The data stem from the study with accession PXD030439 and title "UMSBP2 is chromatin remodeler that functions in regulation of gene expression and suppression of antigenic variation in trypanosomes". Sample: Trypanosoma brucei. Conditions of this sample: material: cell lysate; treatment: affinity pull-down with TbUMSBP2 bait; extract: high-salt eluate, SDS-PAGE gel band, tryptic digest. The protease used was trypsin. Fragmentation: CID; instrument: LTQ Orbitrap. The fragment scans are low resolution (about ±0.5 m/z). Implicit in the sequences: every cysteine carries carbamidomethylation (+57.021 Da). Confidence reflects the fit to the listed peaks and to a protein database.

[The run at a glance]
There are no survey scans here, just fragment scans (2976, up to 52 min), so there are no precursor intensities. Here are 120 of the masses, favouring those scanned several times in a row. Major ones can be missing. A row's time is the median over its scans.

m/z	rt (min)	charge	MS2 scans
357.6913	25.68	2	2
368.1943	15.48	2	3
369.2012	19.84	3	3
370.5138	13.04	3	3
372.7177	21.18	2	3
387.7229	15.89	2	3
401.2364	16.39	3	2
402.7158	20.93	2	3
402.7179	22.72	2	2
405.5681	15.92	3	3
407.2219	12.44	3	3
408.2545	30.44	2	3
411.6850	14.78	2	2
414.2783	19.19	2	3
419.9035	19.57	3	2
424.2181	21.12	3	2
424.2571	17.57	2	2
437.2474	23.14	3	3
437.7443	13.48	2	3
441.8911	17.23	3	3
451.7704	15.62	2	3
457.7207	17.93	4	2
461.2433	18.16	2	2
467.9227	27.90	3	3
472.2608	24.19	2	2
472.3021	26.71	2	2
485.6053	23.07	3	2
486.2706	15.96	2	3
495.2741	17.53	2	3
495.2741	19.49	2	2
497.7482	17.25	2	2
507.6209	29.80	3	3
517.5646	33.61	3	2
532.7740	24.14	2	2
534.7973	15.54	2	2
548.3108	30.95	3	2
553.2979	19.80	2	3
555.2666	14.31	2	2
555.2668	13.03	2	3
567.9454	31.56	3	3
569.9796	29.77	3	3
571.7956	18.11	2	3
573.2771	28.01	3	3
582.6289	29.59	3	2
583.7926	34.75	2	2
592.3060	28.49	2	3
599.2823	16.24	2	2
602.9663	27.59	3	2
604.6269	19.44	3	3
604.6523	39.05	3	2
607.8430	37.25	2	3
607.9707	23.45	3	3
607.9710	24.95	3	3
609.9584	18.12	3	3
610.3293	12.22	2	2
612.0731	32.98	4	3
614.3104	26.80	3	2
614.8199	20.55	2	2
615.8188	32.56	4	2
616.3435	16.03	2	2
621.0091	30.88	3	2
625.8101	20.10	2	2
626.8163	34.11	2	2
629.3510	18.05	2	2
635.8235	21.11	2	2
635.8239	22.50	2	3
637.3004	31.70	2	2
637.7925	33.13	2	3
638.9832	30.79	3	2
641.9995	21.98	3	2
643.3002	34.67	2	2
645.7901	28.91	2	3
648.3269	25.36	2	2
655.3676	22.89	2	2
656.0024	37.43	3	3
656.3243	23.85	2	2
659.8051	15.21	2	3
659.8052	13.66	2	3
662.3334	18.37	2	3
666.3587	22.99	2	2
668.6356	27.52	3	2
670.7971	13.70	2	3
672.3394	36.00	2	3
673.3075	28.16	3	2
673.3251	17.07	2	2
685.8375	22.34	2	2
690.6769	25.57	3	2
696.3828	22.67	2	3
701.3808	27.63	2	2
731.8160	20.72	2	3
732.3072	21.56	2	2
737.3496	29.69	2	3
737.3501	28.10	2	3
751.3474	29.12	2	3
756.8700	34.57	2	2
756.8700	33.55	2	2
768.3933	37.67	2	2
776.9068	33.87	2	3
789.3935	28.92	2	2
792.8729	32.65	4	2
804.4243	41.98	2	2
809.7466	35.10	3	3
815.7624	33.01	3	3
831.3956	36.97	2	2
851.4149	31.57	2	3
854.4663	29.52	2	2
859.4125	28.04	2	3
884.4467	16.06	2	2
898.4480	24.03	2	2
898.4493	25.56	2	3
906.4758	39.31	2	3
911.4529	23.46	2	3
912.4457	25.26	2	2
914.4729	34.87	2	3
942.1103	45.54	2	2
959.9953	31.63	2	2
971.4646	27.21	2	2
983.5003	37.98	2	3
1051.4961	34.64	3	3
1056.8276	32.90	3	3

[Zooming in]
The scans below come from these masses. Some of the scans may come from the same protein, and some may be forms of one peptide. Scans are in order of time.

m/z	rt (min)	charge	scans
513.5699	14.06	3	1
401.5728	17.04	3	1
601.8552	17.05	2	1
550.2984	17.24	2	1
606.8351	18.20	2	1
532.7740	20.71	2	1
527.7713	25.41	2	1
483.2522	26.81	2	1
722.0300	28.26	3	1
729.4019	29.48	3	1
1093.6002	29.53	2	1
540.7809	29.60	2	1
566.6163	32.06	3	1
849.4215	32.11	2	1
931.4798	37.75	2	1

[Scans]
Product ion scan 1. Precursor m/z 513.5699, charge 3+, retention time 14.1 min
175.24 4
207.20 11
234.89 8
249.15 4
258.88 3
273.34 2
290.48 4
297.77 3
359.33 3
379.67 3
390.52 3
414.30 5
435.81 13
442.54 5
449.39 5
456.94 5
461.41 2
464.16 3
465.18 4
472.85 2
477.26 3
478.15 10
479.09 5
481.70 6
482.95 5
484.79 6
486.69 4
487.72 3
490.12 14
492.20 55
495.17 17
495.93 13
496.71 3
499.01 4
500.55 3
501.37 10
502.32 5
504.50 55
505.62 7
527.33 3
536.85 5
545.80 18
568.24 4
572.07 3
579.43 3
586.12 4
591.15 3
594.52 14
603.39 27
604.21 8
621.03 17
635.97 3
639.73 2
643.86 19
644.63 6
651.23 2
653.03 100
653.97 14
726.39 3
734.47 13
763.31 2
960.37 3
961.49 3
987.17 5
First choice: AYVDHSTADEM[Oxidation]KR
Probability: 0.90
Next best: -
Marked peaks: 175.24 [y1], 579.43 [y4], 477.26 [y8^2], 603.39 [y10^2], 653.03 [y11^2], 435.81 [y11^3], 734.47 [y12^2], 490.12 [y12^3], 586.12 [b5], 960.37 [b9], 594.52 [y10-H2O^2], 643.86 [y11-H2O^2], 568.24 [b5-H2O], 207.20 [a2]

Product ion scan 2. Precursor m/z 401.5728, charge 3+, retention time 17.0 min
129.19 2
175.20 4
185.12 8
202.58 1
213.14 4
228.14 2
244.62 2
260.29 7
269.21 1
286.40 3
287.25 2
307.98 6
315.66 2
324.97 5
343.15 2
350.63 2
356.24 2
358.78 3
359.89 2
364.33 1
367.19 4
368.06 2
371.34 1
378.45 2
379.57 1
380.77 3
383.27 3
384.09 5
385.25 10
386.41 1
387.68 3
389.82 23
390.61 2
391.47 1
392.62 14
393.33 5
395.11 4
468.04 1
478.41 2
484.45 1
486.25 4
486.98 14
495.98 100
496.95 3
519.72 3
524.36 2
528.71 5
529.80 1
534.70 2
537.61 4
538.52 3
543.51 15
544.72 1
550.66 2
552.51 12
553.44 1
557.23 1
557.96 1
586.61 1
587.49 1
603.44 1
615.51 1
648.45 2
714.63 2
First choice: VLTLKEDKEK
Probability: 0.95
Next best: -
Marked peaks: 260.29 [y4^2], 495.98 [y8^2], 552.51 [y9^2], 213.14 [b2], 528.71 [b9^2], 486.98 [y8-H2O^2], 543.51 [y9-H2O^2], 185.12 [a2]

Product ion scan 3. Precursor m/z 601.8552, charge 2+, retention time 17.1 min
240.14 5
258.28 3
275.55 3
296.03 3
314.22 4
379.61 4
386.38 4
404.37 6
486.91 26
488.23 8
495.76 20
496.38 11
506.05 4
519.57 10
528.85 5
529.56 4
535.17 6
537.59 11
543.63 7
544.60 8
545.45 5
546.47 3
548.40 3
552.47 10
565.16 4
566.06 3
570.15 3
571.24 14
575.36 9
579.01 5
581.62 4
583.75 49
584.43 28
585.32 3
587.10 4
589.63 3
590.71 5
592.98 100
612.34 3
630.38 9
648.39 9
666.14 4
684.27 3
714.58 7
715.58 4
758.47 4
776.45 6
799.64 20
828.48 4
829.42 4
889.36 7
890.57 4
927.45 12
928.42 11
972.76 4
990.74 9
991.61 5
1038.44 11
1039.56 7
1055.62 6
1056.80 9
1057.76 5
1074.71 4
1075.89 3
First choice: VLTLKEDKEK
Probability: 0.99
Next best: -
Marked peaks: 404.37 [y3], 519.57 [y4], 648.39 [y5], 776.45 [y6], 990.74 [y8], 552.47 [y9^2], 314.22 [b3], 799.64 [b7], 1056.80 [b9], 258.28 [y2-H2O], 386.38 [y3-H2O], 630.38 [y5-H2O], 758.47 [y6-H2O], 972.76 [y8-H2O], 486.91 [y8-H2O^2], 537.59 [b5-H2O], 592.98 [precursor-H2O^2], 991.61 [y8 M+1], 1057.76 [b9 M+1]

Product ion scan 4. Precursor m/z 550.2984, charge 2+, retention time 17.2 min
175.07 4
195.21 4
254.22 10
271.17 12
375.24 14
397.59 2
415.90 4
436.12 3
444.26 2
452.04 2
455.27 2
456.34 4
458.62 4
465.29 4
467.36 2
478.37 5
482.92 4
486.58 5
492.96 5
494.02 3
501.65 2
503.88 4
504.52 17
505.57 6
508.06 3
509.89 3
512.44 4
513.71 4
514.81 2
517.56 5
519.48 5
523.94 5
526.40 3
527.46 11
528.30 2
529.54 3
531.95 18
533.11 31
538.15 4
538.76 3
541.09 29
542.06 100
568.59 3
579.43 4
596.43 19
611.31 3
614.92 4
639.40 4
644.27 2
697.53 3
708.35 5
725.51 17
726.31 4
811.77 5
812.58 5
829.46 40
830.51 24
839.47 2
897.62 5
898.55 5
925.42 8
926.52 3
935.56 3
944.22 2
First choice: NRPVEESLR
Probability: 0.99
Next best: -
Marked peaks: 175.07 [y1], 375.24 [y3], 504.52 [y4], 829.46 [y7], 271.17 [b2], 467.36 [b4], 596.43 [b5], 725.51 [b6], 925.42 [b8], 254.22 [b2-NH3], 579.43 [b5-NH3], 708.35 [b6-NH3], 541.09 [precursor-H2O^2], 505.57 [y4 M+1], 726.31 [b6 M+1], 830.51 [y7 M+1], 926.52 [b8 M+1]

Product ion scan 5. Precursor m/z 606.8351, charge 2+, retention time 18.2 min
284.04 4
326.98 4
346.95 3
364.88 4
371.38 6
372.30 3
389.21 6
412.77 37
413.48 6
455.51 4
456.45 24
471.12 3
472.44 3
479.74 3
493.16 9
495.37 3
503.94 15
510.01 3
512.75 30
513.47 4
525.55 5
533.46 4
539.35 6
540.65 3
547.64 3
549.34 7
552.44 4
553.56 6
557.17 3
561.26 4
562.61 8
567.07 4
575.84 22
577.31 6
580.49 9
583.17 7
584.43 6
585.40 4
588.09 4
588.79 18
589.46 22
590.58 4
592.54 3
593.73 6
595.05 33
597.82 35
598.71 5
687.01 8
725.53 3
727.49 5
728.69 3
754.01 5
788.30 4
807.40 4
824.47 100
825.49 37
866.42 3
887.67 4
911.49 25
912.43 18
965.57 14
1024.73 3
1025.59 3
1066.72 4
First choice: TSLSPGSHVVTK
Probability: 0.99
Next best: -
Marked peaks: 727.49 [y7], 824.47 [y8], 412.77 [y8^2], 911.49 [y9], 456.45 [y9^2], 512.75 [y10^2], 389.21 [b4], 866.42 [b9], 965.57 [b10], 807.40 [y8-NH3], 503.94 [y10-H2O^2], 597.82 [precursor-H2O^2], 825.49 [y8 M+1], 912.43 [y9 M+1]

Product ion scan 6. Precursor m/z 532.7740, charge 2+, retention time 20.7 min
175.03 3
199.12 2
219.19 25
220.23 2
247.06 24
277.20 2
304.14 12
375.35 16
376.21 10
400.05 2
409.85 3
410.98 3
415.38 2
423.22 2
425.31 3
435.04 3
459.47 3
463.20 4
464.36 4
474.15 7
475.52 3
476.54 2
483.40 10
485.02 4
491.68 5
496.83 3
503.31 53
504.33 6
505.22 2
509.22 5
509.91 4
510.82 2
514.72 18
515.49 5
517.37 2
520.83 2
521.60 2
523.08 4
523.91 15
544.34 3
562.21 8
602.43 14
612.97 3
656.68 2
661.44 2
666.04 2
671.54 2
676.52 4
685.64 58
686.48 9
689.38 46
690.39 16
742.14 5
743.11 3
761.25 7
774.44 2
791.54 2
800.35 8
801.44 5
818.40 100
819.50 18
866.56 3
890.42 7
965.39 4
First choice: VFESVQAER
Probability: 0.99
Next best: -
Marked peaks: 175.03 [y1], 304.14 [y2], 375.35 [y3], 503.31 [y4], 602.43 [y5], 689.38 [y6], 818.40 [y7], 409.85 [y7^2], 965.39 [y8], 483.40 [y8^2], 247.06 [b2], 376.21 [b3], 463.20 [b4], 562.21 [b5], 690.39 [b6], 761.25 [b7], 890.42 [b8], 800.35 [y7-H2O], 544.34 [b5-H2O], 219.19 [a2], 523.91 [precursor-H2O^2], 504.33 [y4 M+1], 819.50 [y7 M+1]

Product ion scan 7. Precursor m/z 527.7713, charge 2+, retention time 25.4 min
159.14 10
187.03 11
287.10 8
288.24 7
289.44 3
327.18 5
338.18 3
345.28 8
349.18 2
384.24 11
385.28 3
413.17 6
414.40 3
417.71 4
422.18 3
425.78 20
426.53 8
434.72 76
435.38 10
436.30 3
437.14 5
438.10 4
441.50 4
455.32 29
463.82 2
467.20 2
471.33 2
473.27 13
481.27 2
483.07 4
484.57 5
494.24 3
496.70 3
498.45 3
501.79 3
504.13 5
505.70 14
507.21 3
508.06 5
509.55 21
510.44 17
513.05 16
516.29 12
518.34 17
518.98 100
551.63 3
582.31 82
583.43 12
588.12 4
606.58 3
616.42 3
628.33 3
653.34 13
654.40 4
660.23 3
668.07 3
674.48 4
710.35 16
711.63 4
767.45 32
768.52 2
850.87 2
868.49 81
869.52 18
First choice: SVTGGAPYFR
Probability: 0.99
Next best: -
Marked peaks: 582.31 [y4], 653.34 [y5], 710.35 [y6], 767.45 [y7], 868.49 [y8], 434.72 [y8^2], 187.03 [b2], 345.28 [b4], 473.27 [b6], 425.78 [y8-H2O^2], 455.32 [b6-H2O], 159.14 [a2], 384.24 [b5-H2O or y7^2], 518.98 [precursor-H2O^2], 583.43 [y4 M+1], 654.40 [y5 M+1], 768.52 [y7 M+1], 869.52 [y8 M+1]

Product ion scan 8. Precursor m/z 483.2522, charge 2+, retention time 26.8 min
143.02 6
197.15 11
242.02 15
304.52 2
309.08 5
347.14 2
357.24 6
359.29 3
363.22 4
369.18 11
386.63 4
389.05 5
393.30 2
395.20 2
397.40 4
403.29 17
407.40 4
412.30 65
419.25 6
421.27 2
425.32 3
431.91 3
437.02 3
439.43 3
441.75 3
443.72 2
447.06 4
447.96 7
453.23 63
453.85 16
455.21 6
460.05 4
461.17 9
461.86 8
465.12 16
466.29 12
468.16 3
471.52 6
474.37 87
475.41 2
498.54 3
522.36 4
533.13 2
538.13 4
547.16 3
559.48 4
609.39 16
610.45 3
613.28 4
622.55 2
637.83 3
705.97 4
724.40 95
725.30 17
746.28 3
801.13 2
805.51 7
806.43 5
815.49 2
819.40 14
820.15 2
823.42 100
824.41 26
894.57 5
First choice: AAVDSDFLK
Probability: 0.99
Next best: -
Marked peaks: 407.40 [y3], 522.36 [y4], 609.39 [y5], 724.40 [y6], 823.42 [y7], 412.30 [y7^2], 894.57 [y8], 143.02 [b2], 242.02 [b3], 357.24 [b4], 819.40 [b8], 805.51 [y7-H2O], 403.29 [y7-H2O^2], 474.37 [precursor-H2O^2], 610.45 [y5 M+1], 725.30 [y6 M+1], 824.41 [y7 M+1]

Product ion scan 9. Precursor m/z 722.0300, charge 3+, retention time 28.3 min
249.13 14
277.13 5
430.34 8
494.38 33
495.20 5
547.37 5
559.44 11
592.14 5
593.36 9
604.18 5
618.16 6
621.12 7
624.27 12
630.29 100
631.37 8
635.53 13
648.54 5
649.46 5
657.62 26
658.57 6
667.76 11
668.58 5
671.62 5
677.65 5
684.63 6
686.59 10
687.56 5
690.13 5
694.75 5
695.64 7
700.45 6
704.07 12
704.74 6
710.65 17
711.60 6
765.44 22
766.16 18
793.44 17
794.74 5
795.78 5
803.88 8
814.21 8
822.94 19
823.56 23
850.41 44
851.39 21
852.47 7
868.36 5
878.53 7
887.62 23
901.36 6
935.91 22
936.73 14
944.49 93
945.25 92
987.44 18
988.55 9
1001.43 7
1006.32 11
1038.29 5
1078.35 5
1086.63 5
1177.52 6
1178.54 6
First choice: YINEDSEKVVHGYAEAAIR
Probability: 0.99
Next best: -
Marked peaks: 430.34 [y4], 559.44 [y5], 630.29 [y6], 793.44 [y7], 850.41 [y8], 987.44 [y9], 494.38 [y9^2], 1086.63 [y10], 593.36 [y11^2], 657.62 [y12^2], 765.44 [y14^2], 822.94 [y15^2], 887.62 [y16^2], 944.49 [y17^2], 667.76 [y18^3], 277.13 [b2], 635.53 [b5], 1078.35 [b9], 1177.52 [b10], 686.59 [b12^2], 803.88 [b14^2], 249.13 [a2], 631.37 [y6 M+1], 988.55 [y9 M+1]

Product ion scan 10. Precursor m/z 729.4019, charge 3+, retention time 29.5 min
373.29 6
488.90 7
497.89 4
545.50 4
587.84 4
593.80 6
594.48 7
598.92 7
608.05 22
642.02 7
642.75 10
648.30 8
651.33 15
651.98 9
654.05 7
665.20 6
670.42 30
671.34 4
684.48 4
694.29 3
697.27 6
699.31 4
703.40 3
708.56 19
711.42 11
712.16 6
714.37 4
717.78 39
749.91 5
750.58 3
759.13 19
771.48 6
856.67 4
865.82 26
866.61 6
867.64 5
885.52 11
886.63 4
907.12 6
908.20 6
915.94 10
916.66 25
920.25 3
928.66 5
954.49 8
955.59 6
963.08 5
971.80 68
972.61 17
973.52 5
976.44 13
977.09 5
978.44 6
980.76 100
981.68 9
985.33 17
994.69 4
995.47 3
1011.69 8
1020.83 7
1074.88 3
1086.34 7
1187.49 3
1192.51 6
First choice: LLETGRPVQGYSNTPELLAK
Probability: 0.99
Next best: -
Marked peaks: 771.48 [y7], 885.52 [y8], 1192.51 [y11], 865.82 [y16^2], 915.94 [y17^2], 980.76 [y18^2], 994.69 [b9], 608.05 [b11^2], 651.33 [b12^2], 708.56 [b13^2], 928.66 [b17^2], 985.33 [b18^2], 954.49 [y9-H2O], 971.80 [y18-H2O^2], 642.75 [b12-H2O^2 or b12-NH3^2], 670.42 [y6 or b6], 759.13 [y14^2 or b14^2], 886.63 [y8 M+1]

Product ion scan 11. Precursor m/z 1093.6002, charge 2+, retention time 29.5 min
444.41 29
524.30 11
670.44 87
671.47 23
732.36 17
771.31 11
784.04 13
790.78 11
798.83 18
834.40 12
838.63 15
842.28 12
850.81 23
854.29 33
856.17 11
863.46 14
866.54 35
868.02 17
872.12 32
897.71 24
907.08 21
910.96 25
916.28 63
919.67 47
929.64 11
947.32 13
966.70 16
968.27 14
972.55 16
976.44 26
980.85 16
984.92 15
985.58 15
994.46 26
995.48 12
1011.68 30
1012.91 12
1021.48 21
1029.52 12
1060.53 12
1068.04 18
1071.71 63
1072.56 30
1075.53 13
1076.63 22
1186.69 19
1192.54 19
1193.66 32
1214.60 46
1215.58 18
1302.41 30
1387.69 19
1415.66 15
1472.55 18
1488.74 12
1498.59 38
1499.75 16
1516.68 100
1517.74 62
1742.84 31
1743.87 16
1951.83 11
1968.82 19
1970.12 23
The same neutral mass as scan 10, in a different charge state and at about the same time. Shared peaks include scan 10's b9, y7, y11, y17^2 and y18^2.
First choice: LLETGRPVQGYSNTPELLAK
Probability: 0.99
Next best: -
Marked peaks: 444.41 [y4], 771.31 [y7], 972.55 [y9], 1192.54 [y11], 1516.68 [y14], 916.28 [y17^2], 980.85 [y18^2], 866.54 [b8], 994.46 [b9], 1214.60 [b11], 1415.66 [b13], 1742.84 [b16], 872.12 [b16^2], 1968.82 [b18], 907.08 [y17-H2O^2], 976.44 [b9-H2O], 838.63 [a8], 1387.69 [a13], 1488.74 [a14], 670.44 [y6 or b6], 995.48 [b9 M+1], 1215.58 [b11 M+1], 1517.74 [y14 M+1], 1743.87 [b16 M+1]

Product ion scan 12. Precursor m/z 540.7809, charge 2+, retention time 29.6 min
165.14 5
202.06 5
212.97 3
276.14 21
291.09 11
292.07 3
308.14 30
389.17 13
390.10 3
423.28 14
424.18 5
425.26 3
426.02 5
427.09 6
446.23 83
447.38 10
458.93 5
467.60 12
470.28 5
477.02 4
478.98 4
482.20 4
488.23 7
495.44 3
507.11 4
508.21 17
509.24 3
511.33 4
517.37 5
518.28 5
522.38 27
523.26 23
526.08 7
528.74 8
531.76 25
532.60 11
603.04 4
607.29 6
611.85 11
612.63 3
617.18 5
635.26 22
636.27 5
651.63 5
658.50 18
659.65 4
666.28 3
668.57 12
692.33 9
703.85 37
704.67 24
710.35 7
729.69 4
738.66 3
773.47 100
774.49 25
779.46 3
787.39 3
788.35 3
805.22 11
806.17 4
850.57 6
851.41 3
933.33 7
First choice: FCDLVGITR
Probability: 0.99
Next best: -
Marked peaks: 276.14 [y2], 389.17 [y3], 446.23 [y4], 658.50 [y6], 773.47 [y7], 308.14 [b2], 423.28 [b3], 635.26 [b5], 692.33 [b6], 291.09 [b2-NH3], 617.18 [b5-H2O], 787.39 [b7-H2O], 508.21 [a4], 607.29 [a5], 531.76 [precursor-H2O^2], 390.10 [y3 M+1], 424.18 [b3 M+1], 447.38 [y4 M+1], 636.27 [b5 M+1], 659.65 [y6 M+1], 774.49 [y7 M+1]

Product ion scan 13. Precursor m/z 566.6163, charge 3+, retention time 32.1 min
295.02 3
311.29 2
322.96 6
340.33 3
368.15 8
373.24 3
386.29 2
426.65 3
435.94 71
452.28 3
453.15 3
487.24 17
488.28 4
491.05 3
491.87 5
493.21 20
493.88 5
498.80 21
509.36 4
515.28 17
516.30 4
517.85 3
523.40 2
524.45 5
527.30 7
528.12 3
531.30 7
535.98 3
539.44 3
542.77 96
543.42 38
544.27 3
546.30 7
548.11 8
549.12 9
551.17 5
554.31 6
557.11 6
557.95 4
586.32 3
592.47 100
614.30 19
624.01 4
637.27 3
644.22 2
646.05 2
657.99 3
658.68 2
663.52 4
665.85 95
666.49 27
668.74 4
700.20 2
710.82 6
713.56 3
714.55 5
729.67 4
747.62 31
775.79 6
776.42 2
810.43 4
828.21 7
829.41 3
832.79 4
First choice: FGYFVVDPETRPDR
Probability: 0.99
Next best: -
Marked peaks: 435.94 [y7^2], 493.21 [y8^2], 542.77 [y9^2], 592.47 [y10^2], 665.85 [y11^2], 747.62 [y12^2], 498.80 [y12^3], 368.15 [b3], 515.28 [b4], 614.30 [b5], 487.24 [a4], 516.30 [b4 M+1]

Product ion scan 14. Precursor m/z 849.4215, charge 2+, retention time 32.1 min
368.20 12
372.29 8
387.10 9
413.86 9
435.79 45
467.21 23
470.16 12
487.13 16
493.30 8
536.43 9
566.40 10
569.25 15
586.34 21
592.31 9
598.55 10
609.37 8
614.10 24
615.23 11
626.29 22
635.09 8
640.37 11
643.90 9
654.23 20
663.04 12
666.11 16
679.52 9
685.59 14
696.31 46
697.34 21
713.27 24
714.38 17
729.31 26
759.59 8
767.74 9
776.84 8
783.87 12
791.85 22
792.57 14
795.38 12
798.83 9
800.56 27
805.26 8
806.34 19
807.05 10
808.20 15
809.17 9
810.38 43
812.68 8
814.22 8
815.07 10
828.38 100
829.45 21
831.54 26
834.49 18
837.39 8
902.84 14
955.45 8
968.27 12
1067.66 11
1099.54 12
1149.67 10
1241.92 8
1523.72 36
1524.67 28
The same neutral mass as scan 13, at another charge and at about the same time. Recurring here: scan 13's b3, b5, y7^2, y8^2, y10^2 and y11^2.
First choice: FGYFVVDPETRPDR
Probability: 0.99
Next best: -
Marked peaks: 387.10 [y3], 435.79 [y7^2], 493.30 [y8^2], 592.31 [y10^2], 666.11 [y11^2], 368.20 [b3], 614.10 [b5], 713.27 [b6], 828.38 [b7], 1523.72 [b13], 626.29 [y5-H2O], 810.38 [b7-H2O], 487.13 [a4], 586.34 [a5], 615.23 [b5 M+1], 829.45 [b7 M+1], 1524.67 [b13 M+1]

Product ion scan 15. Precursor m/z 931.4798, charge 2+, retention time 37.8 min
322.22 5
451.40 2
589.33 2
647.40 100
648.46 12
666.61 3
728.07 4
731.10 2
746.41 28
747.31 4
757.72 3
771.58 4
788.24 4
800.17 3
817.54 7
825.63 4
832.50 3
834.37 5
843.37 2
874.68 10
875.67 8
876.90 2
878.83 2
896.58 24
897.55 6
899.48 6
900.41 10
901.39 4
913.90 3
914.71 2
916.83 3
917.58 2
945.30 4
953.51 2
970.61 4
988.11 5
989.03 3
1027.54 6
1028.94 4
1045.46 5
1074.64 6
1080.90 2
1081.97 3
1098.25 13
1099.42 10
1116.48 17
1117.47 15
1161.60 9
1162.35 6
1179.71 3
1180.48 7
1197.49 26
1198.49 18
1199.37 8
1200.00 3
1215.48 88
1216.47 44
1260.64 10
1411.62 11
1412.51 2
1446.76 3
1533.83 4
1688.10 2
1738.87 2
First choice: TNISWVSEAGAVPVEFR
Probability: 0.99
Next best: -
Marked peaks: 322.22 [y2], 451.40 [y3], 647.40 [y5], 746.41 [y6], 817.54 [y7], 874.68 [y8], 1074.64 [y10], 1161.60 [y11], 1260.64 [y12], 1446.76 [y13], 1533.83 [y14], 788.24 [b7], 917.58 [b8], 1045.46 [b10], 1116.48 [b11], 1215.48 [b12], 1411.62 [b14], 899.48 [b8-H2O], 900.41 [b8-NH3], 970.61 [b9-H2O], 1027.54 [b10-H2O], 1197.49 [b12-H2O], 648.46 [y5 M+1], 747.31 [y6 M+1], 901.39 [b8-NH3 M+1], 1117.47 [b11 M+1], 1198.49 [b12-H2O M+1], 1216.47 [b12 M+1], 1412.51 [b14 M+1]

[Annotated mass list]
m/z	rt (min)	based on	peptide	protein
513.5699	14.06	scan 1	AYVDHSTADEM[Oxidation]KR	glutamine--tRNA ligase (Q38F32)
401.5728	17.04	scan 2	VLTLKEDKEK	glutamine--tRNA ligase (Q38F32)
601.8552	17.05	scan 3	VLTLKEDKEK	glutamine--tRNA ligase (Q38F32)
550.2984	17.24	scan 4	NRPVEESLR	glutamine--tRNA ligase (Q38F32)
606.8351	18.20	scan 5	TSLSPGSHVVTK	Aconitate hydratase (Q388J9)
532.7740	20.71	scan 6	VFESVQAER	glutamine--tRNA ligase (Q38F32)
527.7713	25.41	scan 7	SVTGGAPYFR	glutamine--tRNA ligase (Q38F32)
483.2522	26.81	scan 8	AAVDSDFLK	glutamine--tRNA ligase (Q38F32)
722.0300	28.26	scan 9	YINEDSEKVVHGYAEAAIR	glutamine--tRNA ligase (Q38F32)
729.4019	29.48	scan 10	LLETGRPVQGYSNTPELLAK	glutamine--tRNA ligase (Q38F32)
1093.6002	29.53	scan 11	LLETGRPVQGYSNTPELLAK	glutamine--tRNA ligase (Q38F32)
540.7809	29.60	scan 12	FCDLVGITR	glutamine--tRNA ligase (Q38F32)
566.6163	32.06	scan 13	FGYFVVDPETRPDR	glutamine--tRNA ligase (Q38F32)
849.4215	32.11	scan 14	FGYFVVDPETRPDR	glutamine--tRNA ligase (Q38F32)
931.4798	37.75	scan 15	TNISWVSEAGAVPVEFR	glutamine--tRNA ligase (Q38F32)

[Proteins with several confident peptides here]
- Scans 1, 2, 3, 4, 6, 7, 8, 9, 10, 11, 12, 13, 14 and 15: 11 peptides of glutamine--tRNA ligase (Tb09.160.3730, Q38F32). These scans cover residues 74-93, 96-105, 193-205, 217-225, 378-386, 517-533, 544-571, 575-597 and 603-612 of its 627 residues.